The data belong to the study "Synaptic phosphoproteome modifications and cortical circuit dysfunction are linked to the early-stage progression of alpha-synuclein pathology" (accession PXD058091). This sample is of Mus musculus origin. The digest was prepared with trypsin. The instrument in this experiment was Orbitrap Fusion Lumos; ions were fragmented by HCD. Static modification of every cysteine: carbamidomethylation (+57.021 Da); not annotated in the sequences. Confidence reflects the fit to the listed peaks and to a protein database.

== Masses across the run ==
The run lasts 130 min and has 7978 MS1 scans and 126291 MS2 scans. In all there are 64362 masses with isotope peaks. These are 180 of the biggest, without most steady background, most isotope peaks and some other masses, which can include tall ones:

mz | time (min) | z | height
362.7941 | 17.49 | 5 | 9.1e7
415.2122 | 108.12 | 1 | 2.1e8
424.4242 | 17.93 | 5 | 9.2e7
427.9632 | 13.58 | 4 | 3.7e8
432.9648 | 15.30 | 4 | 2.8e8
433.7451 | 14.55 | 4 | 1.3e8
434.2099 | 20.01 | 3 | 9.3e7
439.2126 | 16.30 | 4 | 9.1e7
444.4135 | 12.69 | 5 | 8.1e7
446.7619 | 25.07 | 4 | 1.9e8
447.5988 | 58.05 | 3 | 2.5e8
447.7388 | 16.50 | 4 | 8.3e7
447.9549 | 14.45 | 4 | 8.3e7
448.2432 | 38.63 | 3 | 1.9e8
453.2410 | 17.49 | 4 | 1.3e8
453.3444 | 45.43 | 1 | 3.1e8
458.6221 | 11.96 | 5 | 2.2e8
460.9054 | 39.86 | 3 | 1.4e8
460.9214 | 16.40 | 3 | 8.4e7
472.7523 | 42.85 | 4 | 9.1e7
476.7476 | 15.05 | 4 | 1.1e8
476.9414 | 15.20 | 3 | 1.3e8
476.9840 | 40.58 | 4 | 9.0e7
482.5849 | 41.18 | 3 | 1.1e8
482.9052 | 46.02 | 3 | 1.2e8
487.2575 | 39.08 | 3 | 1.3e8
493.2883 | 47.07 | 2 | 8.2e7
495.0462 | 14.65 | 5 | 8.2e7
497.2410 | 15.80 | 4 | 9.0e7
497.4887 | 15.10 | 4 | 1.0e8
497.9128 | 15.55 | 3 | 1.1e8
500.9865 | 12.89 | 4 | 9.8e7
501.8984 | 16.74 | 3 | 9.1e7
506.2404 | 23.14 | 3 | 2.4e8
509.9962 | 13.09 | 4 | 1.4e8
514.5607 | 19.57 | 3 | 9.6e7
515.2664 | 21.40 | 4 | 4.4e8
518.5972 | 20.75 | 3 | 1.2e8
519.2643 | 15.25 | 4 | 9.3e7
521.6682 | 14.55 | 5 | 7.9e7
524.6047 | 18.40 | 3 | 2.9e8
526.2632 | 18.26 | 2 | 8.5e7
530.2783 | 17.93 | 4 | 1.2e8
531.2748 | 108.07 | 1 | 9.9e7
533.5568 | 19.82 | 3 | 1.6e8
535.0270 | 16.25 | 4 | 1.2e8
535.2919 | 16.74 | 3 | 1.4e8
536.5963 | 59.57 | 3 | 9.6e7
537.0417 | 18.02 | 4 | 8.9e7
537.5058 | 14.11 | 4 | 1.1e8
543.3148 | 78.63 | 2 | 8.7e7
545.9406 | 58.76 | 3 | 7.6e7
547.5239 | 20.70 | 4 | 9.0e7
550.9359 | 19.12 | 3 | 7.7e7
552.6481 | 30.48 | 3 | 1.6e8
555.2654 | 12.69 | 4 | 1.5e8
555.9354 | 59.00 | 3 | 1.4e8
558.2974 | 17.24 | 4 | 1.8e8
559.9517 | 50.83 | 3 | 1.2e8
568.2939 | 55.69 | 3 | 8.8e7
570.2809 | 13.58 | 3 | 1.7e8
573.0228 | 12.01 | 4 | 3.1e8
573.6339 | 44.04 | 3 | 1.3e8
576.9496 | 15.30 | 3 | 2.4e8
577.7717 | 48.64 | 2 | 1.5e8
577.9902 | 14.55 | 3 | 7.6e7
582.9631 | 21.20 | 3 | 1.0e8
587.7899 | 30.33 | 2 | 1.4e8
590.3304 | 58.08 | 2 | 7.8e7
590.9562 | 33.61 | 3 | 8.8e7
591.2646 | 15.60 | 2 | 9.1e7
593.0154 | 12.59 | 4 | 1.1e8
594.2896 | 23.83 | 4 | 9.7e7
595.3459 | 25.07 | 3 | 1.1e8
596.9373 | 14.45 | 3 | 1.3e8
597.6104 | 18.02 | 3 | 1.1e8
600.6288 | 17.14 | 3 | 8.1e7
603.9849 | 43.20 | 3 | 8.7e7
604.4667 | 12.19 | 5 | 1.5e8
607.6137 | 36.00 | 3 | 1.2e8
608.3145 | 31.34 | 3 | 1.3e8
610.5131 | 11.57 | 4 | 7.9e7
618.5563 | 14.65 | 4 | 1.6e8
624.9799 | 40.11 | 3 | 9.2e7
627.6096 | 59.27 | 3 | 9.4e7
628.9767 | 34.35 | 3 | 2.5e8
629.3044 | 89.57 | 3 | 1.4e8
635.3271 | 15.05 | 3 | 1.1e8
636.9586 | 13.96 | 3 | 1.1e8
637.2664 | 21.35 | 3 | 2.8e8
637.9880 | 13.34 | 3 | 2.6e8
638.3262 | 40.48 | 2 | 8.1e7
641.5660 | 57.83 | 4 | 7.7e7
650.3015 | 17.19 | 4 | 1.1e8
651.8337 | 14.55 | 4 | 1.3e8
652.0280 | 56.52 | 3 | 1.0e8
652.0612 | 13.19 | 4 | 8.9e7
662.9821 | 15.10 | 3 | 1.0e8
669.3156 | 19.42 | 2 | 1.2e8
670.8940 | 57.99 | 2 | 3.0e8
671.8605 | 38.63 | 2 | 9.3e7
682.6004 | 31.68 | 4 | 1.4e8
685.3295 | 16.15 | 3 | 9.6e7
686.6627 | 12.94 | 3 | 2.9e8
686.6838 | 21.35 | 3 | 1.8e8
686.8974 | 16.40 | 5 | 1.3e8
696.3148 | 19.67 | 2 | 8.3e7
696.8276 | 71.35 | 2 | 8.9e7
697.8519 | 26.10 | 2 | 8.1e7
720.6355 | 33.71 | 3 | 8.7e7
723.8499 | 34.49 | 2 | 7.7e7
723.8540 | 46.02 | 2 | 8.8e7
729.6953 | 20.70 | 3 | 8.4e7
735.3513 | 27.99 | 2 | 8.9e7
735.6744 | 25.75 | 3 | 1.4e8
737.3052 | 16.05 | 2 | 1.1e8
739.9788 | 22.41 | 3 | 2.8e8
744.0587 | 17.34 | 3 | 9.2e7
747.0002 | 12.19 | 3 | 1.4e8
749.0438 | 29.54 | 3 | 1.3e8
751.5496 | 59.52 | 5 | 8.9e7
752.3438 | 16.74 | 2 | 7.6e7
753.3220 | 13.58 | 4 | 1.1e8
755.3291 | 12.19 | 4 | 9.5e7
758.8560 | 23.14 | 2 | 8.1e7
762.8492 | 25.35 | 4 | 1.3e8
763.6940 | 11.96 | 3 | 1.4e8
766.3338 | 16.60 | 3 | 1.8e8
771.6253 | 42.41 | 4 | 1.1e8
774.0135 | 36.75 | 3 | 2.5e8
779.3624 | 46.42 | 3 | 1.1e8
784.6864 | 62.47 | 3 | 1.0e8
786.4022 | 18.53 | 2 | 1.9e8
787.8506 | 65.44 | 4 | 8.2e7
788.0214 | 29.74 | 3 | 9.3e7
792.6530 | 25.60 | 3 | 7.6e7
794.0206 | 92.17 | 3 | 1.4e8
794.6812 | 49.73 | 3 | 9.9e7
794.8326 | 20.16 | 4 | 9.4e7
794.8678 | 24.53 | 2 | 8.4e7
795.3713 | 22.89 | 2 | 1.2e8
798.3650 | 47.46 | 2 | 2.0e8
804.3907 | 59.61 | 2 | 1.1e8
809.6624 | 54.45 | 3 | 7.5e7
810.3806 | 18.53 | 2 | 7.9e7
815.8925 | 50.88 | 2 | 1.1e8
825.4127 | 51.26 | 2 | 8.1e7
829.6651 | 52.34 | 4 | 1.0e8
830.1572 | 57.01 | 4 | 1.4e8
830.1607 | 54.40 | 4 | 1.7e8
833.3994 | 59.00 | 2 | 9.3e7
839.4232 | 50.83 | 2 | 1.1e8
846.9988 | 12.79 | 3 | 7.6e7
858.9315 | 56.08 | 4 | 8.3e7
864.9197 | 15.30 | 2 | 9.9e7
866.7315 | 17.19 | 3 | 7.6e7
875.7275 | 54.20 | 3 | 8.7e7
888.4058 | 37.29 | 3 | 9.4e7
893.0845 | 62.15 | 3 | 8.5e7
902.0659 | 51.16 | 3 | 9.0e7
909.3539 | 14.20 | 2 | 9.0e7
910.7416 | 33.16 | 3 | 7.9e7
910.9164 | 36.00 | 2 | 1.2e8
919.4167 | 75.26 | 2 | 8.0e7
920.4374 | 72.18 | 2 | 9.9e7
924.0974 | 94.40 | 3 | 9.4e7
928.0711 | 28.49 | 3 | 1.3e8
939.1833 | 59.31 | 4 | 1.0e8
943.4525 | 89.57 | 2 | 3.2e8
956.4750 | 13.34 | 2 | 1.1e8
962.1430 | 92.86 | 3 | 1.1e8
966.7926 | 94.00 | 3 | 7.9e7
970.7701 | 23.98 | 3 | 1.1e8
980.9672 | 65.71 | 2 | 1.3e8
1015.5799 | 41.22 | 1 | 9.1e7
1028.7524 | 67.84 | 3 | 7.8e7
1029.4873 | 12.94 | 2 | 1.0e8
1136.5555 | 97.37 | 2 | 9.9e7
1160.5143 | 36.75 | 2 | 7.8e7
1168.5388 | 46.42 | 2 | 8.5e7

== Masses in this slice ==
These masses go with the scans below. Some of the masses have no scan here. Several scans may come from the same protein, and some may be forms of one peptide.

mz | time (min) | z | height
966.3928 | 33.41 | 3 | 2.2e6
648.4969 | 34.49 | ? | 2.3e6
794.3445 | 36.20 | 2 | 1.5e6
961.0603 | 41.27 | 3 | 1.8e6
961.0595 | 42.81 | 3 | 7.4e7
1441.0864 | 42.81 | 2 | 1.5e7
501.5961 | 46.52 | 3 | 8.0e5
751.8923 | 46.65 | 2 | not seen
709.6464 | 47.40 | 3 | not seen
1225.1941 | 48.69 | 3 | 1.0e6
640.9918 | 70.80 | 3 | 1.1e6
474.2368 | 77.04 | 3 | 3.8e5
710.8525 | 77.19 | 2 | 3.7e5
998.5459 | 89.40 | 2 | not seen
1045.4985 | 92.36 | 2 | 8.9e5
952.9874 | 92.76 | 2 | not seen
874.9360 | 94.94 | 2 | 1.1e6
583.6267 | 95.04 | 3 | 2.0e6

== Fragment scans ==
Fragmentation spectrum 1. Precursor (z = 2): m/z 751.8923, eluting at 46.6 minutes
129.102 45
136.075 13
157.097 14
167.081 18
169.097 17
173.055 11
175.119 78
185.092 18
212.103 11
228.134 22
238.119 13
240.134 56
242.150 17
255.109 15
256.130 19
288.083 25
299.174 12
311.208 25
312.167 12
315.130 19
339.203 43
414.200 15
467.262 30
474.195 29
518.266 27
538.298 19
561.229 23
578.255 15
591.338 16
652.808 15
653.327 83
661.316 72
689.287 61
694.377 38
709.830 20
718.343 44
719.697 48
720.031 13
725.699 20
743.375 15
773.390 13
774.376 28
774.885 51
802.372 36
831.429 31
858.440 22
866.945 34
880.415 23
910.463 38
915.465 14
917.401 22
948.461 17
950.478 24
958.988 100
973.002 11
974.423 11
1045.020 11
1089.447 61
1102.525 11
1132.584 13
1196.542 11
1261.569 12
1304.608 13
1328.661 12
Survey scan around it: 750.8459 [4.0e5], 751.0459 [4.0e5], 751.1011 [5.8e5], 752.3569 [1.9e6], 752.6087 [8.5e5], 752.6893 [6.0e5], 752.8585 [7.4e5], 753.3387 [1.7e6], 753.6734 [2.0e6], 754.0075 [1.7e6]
Potential peptides: {"DRVALSNMNVIDR": "fairly confident, 90%"}
Protein: Puromycin-sensitive aminopeptidase (Npepps, Q11011)
Ion assignments:
175.12 → y1
255.11 → b2-NH3
538.30 → b5-NH3
694.38 → y12++
743.38 → p-NH3++
948.46 → y8
1132.58 → y10
1328.66 → b12

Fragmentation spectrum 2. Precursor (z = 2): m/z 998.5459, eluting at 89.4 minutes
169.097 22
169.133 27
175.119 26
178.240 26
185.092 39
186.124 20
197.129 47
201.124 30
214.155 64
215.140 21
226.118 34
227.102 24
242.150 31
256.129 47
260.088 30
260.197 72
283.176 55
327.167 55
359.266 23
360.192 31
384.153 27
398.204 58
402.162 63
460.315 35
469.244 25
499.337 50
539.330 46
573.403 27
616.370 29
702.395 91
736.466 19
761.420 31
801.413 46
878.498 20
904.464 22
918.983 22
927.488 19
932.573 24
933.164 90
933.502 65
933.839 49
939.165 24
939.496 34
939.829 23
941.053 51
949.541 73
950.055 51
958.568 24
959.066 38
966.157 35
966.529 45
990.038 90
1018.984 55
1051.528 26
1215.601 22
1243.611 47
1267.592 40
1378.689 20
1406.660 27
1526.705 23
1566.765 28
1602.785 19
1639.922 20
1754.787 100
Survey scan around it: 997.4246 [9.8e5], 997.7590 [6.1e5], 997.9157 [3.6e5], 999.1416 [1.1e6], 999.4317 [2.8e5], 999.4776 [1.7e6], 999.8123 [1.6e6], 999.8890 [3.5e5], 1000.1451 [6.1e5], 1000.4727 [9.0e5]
Potential peptides: {"QILS[+79.9663]ADLRSPVYLTVLK": "leaning, 65%", "QILSADLRS[+79.9663]PVYLTVLK": "doubtful, 25%"}
Protein: Puromycin-sensitive aminopeptidase (Npepps, Q11011)
Ion assignments (best match):
214.16 → a2
242.15 → b2
260.20 → y2
359.27 → y3
360.19 → internal PVY
460.32 → y4
573.40 → y5
736.47 → y6
932.57 → y8
949.54 → p-H3PO4++
966.53 → b9-H3PO4
990.04 → p-NH3++
1243.61 → b11-NH3
1406.66 → b12-NH3
Likely co-fragmented peptide: SGDAAIVDMVPGKPMCVESFSDYPPLGR, 3+, precursor 999.14. Ions: y1 175.12, b3 260.09, b5 402.16, y5 539.33, y6 702.40, y9 1051.53, y11 1267.59, y13 1526.71, y15 1754.79

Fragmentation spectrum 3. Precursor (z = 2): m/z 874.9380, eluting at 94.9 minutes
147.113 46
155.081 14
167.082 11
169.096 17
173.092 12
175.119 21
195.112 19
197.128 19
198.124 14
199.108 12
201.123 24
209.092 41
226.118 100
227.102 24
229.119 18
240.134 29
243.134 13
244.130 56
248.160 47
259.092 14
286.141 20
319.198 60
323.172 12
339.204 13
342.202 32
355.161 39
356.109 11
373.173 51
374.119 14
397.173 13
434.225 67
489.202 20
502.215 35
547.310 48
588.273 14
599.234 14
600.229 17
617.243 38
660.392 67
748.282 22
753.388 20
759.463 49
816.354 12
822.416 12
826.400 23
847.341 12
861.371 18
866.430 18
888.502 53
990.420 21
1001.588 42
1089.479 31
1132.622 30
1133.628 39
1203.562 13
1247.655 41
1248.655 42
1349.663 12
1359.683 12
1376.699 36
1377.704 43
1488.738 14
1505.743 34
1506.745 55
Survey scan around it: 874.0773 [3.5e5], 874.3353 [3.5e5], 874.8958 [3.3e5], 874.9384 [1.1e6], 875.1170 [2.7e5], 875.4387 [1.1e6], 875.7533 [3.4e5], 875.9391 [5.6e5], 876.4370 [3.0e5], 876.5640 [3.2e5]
Potential peptides: {"DKEEDMLEVLLDATK": "confident, 99%"}
Protein: Tenascin-R (Tnr, Q8BYI9)
Ion assignments:
147.11 → y1
155.08 → internal AT-H2O
173.09 → internal AT
201.12 → internal EV-CO
226.12 → b2-H2O
227.10 → b2-NH3
229.12 → internal EV
243.13 → internal LE
244.13 → b2
248.16 → y2
259.09 → internal EE
319.20 → y3
342.20 → internal LEV
355.16 → b3-H2O
356.11 → internal EED-H2O
373.17 → b3
374.12 → internal EED
434.23 → y4
489.20 → internal EDML
502.22 → b4
547.31 → y5
599.23 → b5-H2O
617.24 → b5
660.39 → y6
748.28 → b6
759.46 → y7
861.37 → b7
866.43 → p-NH3++
888.50 → y8
1001.59 → y9
1089.48 → b9
1132.62 → y10
1133.63 → y10 isotope
1247.66 → y11
1248.66 → y11 isotope
1359.68 → y12-NH3
1376.70 → y12
1377.70 → y12 isotope
1505.74 → y13
1506.75 → y13 isotope

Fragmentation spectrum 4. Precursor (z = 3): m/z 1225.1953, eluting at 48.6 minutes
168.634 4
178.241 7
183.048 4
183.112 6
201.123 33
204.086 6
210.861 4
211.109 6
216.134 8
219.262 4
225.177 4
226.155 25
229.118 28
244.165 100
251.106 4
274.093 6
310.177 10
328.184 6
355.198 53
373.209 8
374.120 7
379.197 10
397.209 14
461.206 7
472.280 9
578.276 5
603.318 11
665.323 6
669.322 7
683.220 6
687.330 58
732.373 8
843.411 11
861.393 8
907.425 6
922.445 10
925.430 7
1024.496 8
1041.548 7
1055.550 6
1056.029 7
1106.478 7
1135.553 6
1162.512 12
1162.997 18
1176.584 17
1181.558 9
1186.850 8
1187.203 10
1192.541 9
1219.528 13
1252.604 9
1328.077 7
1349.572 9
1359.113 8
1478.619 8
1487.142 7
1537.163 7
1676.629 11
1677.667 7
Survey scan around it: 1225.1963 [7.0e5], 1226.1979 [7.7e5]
Potential peptides: {"EVVSYSKETQTPLATHQS[+79.9663]EEDEEDEEMVEPK": "leaning, 75%", "EVVSYSKETQTPLAT[+79.9663]HQSEEDEEDEEMVEPK": "doubtful, 15%"}
Protein: Cytoplasmic dynein 1 intermediate chain 1 (Dync1i1, O88485)
Ion assignments (best match):
201.12 → a2
211.11 → b2-H2O
216.13 → internal SK
226.16 → y2-H2O
229.12 → b2
244.17 → y2
310.18 → b3-H2O
328.18 → b3
355.20 → y3-H2O
373.21 → y3
374.12 → internal EED
379.20 → internal YSK
397.21 → b7++
472.28 → y4
578.28 → b5
603.32 → y5
665.32 → b6
732.37 → y6
861.39 → y7
922.45 → b8
1162.51 → y20-H3PO4++
1163.00 → b20++
1192.54 → p-H3PO4+++
1219.53 → p-NH3+++
1252.60 → b11
1349.57 → b23++
1487.14 → b26-H3PO4++
1676.63 → y14-H3PO4

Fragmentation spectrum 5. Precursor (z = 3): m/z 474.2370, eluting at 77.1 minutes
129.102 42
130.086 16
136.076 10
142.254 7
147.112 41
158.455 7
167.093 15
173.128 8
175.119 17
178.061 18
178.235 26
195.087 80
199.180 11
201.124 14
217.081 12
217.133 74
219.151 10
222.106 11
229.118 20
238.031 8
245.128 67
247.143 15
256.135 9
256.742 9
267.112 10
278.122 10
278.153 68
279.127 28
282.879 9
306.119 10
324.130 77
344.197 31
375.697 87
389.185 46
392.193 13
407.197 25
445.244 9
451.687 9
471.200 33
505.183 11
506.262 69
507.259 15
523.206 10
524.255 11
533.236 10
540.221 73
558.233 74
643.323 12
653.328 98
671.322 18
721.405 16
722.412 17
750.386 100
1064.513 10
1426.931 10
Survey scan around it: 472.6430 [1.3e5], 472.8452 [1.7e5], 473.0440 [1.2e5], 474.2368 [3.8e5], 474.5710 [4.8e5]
Potential peptides: {"GHEFSIPFVEMK": "confident, 99%"}
Protein: Tenascin-R (Tnr, Q8BYI9)
Ion assignments:
129.10 → y1-H2O
130.09 → y1-NH3
147.11 → y1
167.09 → a2
173.13 → internal SI-CO
195.09 → b2
201.12 → internal SI
217.13 → internal PF-CO
219.15 → internal FV-CO
229.12 → internal VE
245.13 → internal PF
247.14 → internal FV
278.15 → y2
306.12 → b3-H2O
324.13 → b3
344.20 → internal PFV
375.70 → y6++
389.19 → y3-H2O
407.20 → y3
445.24 → internal FSIP
471.20 → b4
506.26 → y4
540.22 → b5-H2O
558.23 → b5
643.32 → a6
653.33 → y5
671.32 → b6
750.39 → y6

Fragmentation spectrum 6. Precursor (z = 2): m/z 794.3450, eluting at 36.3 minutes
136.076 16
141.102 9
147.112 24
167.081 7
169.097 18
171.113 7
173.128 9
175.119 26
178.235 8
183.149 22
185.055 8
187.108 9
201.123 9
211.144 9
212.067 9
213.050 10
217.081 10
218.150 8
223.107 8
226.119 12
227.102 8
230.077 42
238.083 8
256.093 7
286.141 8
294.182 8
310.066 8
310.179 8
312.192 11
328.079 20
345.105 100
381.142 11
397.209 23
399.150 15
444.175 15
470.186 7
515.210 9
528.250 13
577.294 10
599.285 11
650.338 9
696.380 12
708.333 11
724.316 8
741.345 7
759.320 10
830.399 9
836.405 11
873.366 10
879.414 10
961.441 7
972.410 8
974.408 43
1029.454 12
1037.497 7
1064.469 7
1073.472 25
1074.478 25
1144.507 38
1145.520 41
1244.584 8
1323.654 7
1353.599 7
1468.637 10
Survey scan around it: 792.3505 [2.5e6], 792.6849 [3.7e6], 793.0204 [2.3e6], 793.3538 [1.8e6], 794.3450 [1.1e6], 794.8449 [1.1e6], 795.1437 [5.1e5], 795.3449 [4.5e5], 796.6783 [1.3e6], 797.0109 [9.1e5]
Potential peptides: {"DNDVAVTNCAMSYK": "confident, 99%"}
Protein: Tenascin-R (Tnr, Q8BYI9)
Ion assignments:
136.08 → immonium Y
147.11 → y1
171.11 → internal VA
173.13 → internal VT-CO
201.12 → internal VT
212.07 → b2-H2O
213.05 → b2-NH3
230.08 → b2
286.14 → internal DVA
310.18 → y2
328.08 → b3-NH3
345.11 → b3
397.21 → y3
444.18 → b4
515.21 → b5
528.25 → y4
599.29 → y5
759.32 → y6
873.37 → y7
974.41 → y8
1073.47 → y9
1074.48 → y9 isotope
1144.51 → y10
1145.52 → y10 isotope
Likely co-fragmented peptide: ASPALGSGHHDGSGDSLEMSSLDR, 3+, precursor 795.03. Ions: y1 175.12, y5 577.29, y6 708.33, y9 1037.50, y13 1353.60

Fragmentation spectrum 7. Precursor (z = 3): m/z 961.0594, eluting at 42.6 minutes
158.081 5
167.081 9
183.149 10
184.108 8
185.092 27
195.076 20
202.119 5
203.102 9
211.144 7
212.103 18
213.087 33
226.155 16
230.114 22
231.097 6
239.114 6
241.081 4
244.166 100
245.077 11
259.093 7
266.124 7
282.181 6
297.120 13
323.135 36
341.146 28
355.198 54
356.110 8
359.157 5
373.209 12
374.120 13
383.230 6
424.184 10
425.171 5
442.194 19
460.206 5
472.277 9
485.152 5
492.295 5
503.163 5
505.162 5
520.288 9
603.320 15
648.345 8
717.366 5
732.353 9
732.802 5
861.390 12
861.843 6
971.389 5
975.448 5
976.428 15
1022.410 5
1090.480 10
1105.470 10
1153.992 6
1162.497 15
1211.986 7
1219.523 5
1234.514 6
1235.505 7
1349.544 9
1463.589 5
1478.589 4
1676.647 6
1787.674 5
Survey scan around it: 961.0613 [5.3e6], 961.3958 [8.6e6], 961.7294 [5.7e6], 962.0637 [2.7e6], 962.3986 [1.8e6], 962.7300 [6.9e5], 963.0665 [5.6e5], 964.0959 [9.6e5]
Potential peptides: {"ETQTPLATHQS[+79.9663]EEDEEDEEMVEPK": "confident, 98%"}
Protein: Cytoplasmic dynein 1 intermediate chain 1 (Dync1i1, O88485)
Ion assignments:
183.15 → internal PL-CO
202.12 → internal TQ-CO
203.10 → a2
211.14 → internal PL
212.10 → internal TQ-H2O
213.09 → b2-H2O
226.16 → y2-H2O
230.11 → internal TQ
231.10 → b2
239.11 → internal TH
241.08 → internal EE-H2O
244.17 → y2
245.08 → internal ED
259.09 → internal EE
266.12 → internal HQ
282.18 → internal PLA
341.15 → b3-H2O
355.20 → y3-H2O
356.11 → internal EED-H2O
359.16 → b3
373.21 → y3
374.12 → internal EED
383.23 → internal TPLA
442.19 → b4-H2O
460.21 → b4
472.28 → y4
503.16 → internal EEDE
505.16 → internal DEEM
520.29 → internal PLATH
603.32 → y5
648.35 → internal PLATHQ
732.35 → y6
861.39 → y7
971.39 → y16-H3PO4++
976.43 → y8
1105.47 → y9
1162.50 → y20-H3PO4++
1234.51 → y10
1349.54 → y11
1478.59 → y12
1676.65 → y14-H3PO4

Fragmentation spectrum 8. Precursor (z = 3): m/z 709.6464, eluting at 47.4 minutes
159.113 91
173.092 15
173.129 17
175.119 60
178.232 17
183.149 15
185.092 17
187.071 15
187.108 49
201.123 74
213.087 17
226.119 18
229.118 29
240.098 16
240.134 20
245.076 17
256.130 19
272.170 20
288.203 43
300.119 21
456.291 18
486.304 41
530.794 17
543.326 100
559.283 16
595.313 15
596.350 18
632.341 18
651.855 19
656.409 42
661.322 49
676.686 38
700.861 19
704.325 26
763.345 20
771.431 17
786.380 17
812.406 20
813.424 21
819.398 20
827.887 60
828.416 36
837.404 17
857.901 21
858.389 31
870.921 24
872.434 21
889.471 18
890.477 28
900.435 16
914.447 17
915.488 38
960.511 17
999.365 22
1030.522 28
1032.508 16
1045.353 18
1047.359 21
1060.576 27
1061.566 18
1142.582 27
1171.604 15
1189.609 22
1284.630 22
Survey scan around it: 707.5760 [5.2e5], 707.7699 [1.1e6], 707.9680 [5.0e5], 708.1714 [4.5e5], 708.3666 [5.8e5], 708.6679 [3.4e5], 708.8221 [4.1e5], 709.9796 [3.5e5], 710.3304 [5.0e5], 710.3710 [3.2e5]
Potential peptides: {"SVSTPSDAGS[+79.9663]QDSGDLGPLTR": "tentative, 55%", "SVSTPS[+79.9663]DAGSQDSGDLGPLTR": "doubtful, 30%", "SVST[+79.9663]PSDAGSQDSGDLGPLTR": "doubtful, 5%", "SVS[+79.9663]TPSDAGSQDSGDLGPLTR": "doubtful, 5%"}
Protein: Cytoplasmic dynein 1 intermediate chain 1 (Dync1i1, O88485)
Ion assignments (best match):
159.11 → a2
175.12 → y1
187.11 → b2
256.13 → b3-H2O
272.17 → y5++
300.12 → internal PSD
486.30 → y4
543.33 → y5
656.41 → y6
771.43 → y7
827.89 → y17-H3PO4++
915.49 → y9
1030.52 → y10
1284.63 → y13-H3PO4

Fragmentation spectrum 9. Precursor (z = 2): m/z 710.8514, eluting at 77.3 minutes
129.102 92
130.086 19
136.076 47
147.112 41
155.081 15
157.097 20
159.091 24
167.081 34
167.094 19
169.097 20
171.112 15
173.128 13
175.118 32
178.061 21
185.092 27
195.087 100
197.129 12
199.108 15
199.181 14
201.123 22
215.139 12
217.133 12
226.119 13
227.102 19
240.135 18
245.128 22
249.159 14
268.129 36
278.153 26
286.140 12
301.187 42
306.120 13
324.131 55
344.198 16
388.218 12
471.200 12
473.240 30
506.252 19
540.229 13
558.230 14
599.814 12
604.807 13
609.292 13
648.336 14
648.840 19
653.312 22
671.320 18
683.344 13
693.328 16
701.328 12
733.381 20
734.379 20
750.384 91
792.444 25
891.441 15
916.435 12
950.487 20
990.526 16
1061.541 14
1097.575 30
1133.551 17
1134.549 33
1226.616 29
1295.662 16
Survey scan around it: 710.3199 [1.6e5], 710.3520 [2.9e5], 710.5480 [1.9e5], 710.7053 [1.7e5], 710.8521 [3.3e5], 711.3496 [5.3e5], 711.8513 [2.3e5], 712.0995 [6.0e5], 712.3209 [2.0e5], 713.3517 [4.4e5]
The same neutral mass as scan 5, in a different charge state and at about the same time. Recurring here: scan 5's b2, b3, b4, b5, b6, y1, y2 and y6.
Potential peptides: {"GHEFSIPFVEMK": "confident, 99%"}
Protein: Tenascin-R (Tnr, Q8BYI9)
Ion assignments:
129.10 → y1-H2O
130.09 → y1-NH3
147.11 → y1
167.09 → a2
195.09 → b2
278.15 → y2
306.12 → b3-H2O
324.13 → b3
344.20 → internal PFV
471.20 → b4
473.24 → internal PFVE
558.23 → b5
604.81 → y10-H2O++
653.31 → b6-H2O
671.32 → b6
750.38 → y6
950.49 → y8
1097.58 → y9
1226.62 → y10

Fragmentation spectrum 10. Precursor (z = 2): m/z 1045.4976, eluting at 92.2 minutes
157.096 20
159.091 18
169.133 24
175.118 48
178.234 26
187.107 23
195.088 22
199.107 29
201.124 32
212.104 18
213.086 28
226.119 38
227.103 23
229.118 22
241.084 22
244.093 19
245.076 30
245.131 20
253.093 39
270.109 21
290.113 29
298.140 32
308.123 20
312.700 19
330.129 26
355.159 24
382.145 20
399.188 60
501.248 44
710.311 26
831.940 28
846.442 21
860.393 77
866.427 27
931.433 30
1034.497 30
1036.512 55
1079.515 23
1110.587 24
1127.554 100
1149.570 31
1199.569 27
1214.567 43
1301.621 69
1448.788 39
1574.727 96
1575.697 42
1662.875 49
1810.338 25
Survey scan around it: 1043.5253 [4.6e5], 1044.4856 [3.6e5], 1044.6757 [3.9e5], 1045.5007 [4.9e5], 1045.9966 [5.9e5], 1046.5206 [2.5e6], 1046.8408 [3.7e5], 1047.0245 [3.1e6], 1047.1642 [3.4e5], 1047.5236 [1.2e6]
Potential peptides: {"DSLTVSWSSPVAPFDYYR": "fairly confident, 90%"}
Protein: Tenascin-R (Tnr, Q8BYI9)
Ion assignments:
159.09 → immonium W
175.12 → y1
187.11 → internal VS
201.12 → internal SL
245.13 → internal PF
298.14 → b3-H2O
399.19 → b4-H2O
501.25 → y3
860.39 → y6
931.43 → y7
1127.55 → y9
1301.62 → y11
1574.73 → y13

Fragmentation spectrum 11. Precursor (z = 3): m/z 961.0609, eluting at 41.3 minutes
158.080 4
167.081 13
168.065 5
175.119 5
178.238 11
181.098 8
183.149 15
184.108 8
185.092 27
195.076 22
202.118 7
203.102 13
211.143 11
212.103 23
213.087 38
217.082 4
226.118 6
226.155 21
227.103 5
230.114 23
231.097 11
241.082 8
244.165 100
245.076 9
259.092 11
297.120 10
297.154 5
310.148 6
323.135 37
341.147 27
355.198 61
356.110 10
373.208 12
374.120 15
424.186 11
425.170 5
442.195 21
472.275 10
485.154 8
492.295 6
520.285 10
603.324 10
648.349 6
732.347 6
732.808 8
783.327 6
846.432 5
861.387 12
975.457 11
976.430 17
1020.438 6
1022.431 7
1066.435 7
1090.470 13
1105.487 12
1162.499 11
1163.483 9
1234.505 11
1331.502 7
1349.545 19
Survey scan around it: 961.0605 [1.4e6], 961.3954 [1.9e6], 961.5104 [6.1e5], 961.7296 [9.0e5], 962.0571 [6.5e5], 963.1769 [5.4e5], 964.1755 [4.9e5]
Same precursor as scan 7. A modification may sit on another residue here, which would move the fragments between the two sites. The peaks in common include that scan's y4, y5, y6, y7, y8, y9, y10 and y11.
Potential peptides: {"ETQT[+79.9663]PLATHQSEEDEEDEEMVEPK": "leaning, 70%", "ETQTPLATHQS[+79.9663]EEDEEDEEMVEPK": "doubtful, 15%", "ETQTPLAT[+79.9663]HQSEEDEEDEEMVEPK": "doubtful, 10%"}
Protein: Cytoplasmic dynein 1 intermediate chain 1 (Dync1i1, O88485)
Ion assignments (best match):
183.15 → internal PL-CO
202.12 → internal TQ-CO
203.10 → a2
211.14 → internal PL
212.10 → internal TQ-H2O
213.09 → b2-H2O
217.08 → internal SE
226.16 → y2-H2O
227.10 → internal EP
230.11 → internal TQ
231.10 → b2
241.08 → internal EE-H2O
244.17 → y2
245.08 → internal ED
259.09 → internal EE
341.15 → b3-H2O
355.20 → y3-H2O
356.11 → internal EED-H2O
373.21 → y3
374.12 → internal EED
442.20 → b4-H3PO4
472.28 → y4
520.29 → internal PLATH
603.32 → y5
648.35 → internal PLATHQ
732.35 → y6
861.39 → y7
976.43 → y8
1066.44 → y18++
1105.49 → y9
1162.50 → y20-H2O++
1234.51 → y10
1349.55 → y11

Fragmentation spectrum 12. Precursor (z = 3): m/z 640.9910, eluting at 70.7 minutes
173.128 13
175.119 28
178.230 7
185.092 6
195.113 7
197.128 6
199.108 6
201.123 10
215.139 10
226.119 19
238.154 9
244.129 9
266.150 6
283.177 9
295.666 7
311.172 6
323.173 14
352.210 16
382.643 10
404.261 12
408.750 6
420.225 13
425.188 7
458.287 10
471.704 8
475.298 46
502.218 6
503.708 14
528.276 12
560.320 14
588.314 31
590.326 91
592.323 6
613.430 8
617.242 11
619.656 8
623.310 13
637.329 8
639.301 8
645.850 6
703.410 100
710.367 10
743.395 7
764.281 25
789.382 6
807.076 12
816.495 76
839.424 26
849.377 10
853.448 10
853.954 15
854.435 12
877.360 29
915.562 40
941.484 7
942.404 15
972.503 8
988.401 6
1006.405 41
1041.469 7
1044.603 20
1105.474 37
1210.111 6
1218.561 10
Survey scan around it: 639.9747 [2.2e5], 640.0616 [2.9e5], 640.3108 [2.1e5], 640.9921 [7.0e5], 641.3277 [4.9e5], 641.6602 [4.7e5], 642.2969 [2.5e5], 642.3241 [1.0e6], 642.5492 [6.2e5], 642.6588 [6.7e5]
Against scan 3, the neutral mass is about 172.09 Da heavier. The peaks in common include scan 3's b2, b4 and b5.
Potential peptides: {"DKEEDM[+15.9949]LEVLLDATKR": "confident, 99%"}
Protein: Tenascin-R (Tnr, Q8BYI9)
Ion assignments:
175.12 → y1
226.12 → b2-H2O
238.15 → y4++
244.13 → b2
295.67 → y5++
352.21 → y6++
382.64 → b6++
404.26 → y3
408.75 → y7++
458.29 → y8++
475.30 → y4
502.22 → b4
503.71 → b8++
590.33 → y5
617.24 → b5
619.66 → p-CH4SO+++
703.41 → y6
764.28 → b6
816.50 → y7
839.42 → y14++
877.36 → b7
915.56 → y8
942.40 → b8-CH4SO
988.40 → b8-H2O
1006.41 → b8
1041.47 → b9-CH4SO
1044.60 → y9
1105.47 → b9
1218.56 → b10

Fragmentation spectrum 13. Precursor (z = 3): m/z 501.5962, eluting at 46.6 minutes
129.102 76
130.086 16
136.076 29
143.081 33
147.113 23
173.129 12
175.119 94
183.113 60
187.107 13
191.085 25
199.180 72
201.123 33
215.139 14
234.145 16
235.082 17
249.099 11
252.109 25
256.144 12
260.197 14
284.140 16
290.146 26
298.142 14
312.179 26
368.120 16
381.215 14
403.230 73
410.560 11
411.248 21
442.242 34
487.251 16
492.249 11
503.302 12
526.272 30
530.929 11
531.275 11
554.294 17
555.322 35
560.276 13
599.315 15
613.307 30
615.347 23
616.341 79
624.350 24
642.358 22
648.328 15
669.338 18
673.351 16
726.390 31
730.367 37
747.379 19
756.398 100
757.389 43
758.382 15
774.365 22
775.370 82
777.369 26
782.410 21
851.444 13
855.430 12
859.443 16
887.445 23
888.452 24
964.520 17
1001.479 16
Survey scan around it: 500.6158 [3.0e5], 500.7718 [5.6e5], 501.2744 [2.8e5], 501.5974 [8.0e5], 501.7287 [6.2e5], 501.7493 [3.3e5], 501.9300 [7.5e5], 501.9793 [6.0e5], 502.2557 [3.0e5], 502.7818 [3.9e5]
Potential peptides: {"DRVALSNMNVIDR": "confident, 99%"}
Protein: Puromycin-sensitive aminopeptidase (Npepps, Q11011)
Ion assignments:
175.12 → y1
290.15 → y2
403.23 → y3
442.24 → b4
531.28 → y9++
555.32 → b5
599.32 → y5-NH3
616.34 → y5
624.35 → b6-H2O
642.36 → b6
730.37 → y6-NH3
747.38 → y6
756.40 → b7
859.44 → a8
887.45 → b8
888.45 → b8 isotope
1001.48 → b9

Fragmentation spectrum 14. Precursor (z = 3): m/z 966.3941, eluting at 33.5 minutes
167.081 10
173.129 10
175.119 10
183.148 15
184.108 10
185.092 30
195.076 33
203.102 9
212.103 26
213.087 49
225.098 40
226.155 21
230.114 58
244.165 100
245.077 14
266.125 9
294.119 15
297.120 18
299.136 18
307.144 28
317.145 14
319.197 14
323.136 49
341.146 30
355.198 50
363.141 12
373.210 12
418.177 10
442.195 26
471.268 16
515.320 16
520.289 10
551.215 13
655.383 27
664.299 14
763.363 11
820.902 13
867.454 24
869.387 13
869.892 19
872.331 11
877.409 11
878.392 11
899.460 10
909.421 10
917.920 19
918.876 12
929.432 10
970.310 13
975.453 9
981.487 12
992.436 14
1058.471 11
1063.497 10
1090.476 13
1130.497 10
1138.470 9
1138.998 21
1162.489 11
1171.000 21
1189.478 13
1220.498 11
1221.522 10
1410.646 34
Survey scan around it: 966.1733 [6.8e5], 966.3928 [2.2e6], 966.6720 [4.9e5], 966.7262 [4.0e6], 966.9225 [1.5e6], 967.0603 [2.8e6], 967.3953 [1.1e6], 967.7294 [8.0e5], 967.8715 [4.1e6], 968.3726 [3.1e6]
Potential peptides: {"ETQT[+79.9663]PLATHQSEEDEEDEEM[+15.9949]VEPK": "doubtful, 35%", "ETQTPLATHQS[+79.9663]EEDEEDEEM[+15.9949]VEPK": "doubtful, 10%", "ET[+79.9663]QTPLATHQSEEDEEDEEM[+15.9949]VEPK": "doubtful, 10%", "ETQTPLAT[+79.9663]HQSEEDEEDEEM[+15.9949]VEPK": "doubtful, 5%", "other": "tentative, 40%"}
Protein: Cytoplasmic dynein 1 intermediate chain 1 (Dync1i1, O88485), if the peptide is right
Ion assignments (best match):
203.10 → a2
213.09 → b2-H2O
226.16 → y2-H2O
244.17 → y2
341.15 → b3-H2O
355.20 → y3-H2O
373.21 → y3
442.20 → b4-H3PO4
520.29 → internal PLATH
877.41 → y7
992.44 → y8
1171.00 → y20-NH3++

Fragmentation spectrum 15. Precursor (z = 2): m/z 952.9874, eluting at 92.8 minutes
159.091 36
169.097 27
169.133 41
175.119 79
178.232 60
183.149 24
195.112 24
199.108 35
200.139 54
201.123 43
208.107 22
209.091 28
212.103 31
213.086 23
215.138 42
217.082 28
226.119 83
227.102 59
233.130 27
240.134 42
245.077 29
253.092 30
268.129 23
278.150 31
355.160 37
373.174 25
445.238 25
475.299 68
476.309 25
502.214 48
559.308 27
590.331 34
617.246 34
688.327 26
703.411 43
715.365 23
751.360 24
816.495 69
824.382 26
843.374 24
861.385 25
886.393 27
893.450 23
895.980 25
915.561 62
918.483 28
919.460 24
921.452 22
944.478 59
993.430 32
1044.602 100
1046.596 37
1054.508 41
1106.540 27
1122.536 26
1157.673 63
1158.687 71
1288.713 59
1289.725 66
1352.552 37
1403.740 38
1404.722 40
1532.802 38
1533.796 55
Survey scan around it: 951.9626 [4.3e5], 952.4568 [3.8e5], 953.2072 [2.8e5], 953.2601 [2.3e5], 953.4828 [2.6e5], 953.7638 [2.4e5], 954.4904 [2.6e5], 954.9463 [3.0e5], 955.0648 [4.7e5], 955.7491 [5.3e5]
Compared with scan 12, this peptide measures about 15.99 Da lighter. The peaks in common include that scan's b5, y1, y4, y5, y6, y7, y8 and y9.
Potential peptides: {"DKEEDMLEVLLDATKR": "confident, 99%"}
Protein: Tenascin-R (Tnr, Q8BYI9)
Ion assignments:
175.12 → y1
217.08 → internal ED-CO
226.12 → b2-H2O
227.10 → b2-NH3
245.08 → internal ED
355.16 → b3-H2O
373.17 → b3
475.30 → y4
502.21 → b4
590.33 → y5
617.25 → b5
703.41 → y6
751.36 → b13++
816.50 → y7
915.56 → y8
944.48 → p-NH3++
1044.60 → y9
1532.80 → y13
1533.80 → y13 isotope

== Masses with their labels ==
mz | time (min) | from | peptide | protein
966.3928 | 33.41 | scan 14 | ETQT[+79.9663]PLATHQSEEDEEDEEM[+15.9949]VEPK (only a guess) | Dync1i1, if the peptide is right
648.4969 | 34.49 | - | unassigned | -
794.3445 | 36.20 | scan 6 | DNDVAVTNCAMSYK | Tnr
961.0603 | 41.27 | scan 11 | ETQT[+79.9663]PLATHQSEEDEEDEEMVEPK (site uncertain) | Dync1i1
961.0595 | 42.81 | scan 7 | ETQTPLATHQS[+79.9663]EEDEEDEEMVEPK | Dync1i1
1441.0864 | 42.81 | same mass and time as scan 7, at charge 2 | ETQTPLATHQS[+79.9663]EEDEEDEEMVEPK | Dync1i1
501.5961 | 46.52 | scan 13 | DRVALSNMNVIDR | Npepps
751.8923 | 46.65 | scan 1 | DRVALSNMNVIDR | Npepps
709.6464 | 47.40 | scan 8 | SVSTPSDAGS[+79.9663]QDSGDLGPLTR (site uncertain) | Dync1i1
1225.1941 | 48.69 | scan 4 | EVVSYSKETQTPLATHQS[+79.9663]EEDEEDEEMVEPK (site uncertain) | Dync1i1
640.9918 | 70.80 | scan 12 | DKEEDM[+15.9949]LEVLLDATKR | Tnr
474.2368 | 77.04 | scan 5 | GHEFSIPFVEMK | Tnr
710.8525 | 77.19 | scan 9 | GHEFSIPFVEMK | Tnr
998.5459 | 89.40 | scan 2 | QILS[+79.9663]ADLRSPVYLTVLK (site uncertain) | Npepps
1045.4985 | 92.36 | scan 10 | DSLTVSWSSPVAPFDYYR | Tnr
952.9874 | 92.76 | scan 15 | DKEEDMLEVLLDATKR | Tnr
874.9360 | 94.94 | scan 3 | DKEEDMLEVLLDATK | Tnr
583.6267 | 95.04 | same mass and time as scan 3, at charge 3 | DKEEDMLEVLLDATK | Tnr

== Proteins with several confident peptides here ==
- Scans 1, 2 and 13: 2 peptides of Puromycin-sensitive aminopeptidase (Npepps, Q11011). These scans cover residues 210-222 and 738-754 of its 920 residues.
- Scans 3, 5, 6, 9, 10, 12 and 15: 5 peptides of Tenascin-R (Tnr, Q8BYI9). These scans cover residues 812-827, 878-895, 1282-1295 and 1328-1339 of its 1358 residues.
- Scans 4, 7, 8 and 11: 3 peptides of Cytoplasmic dynein 1 intermediate chain 1 (Dync1i1, O88485). These scans cover residues 85-105 and 145-175 of its 628 residues. Scan 14 may belong here too.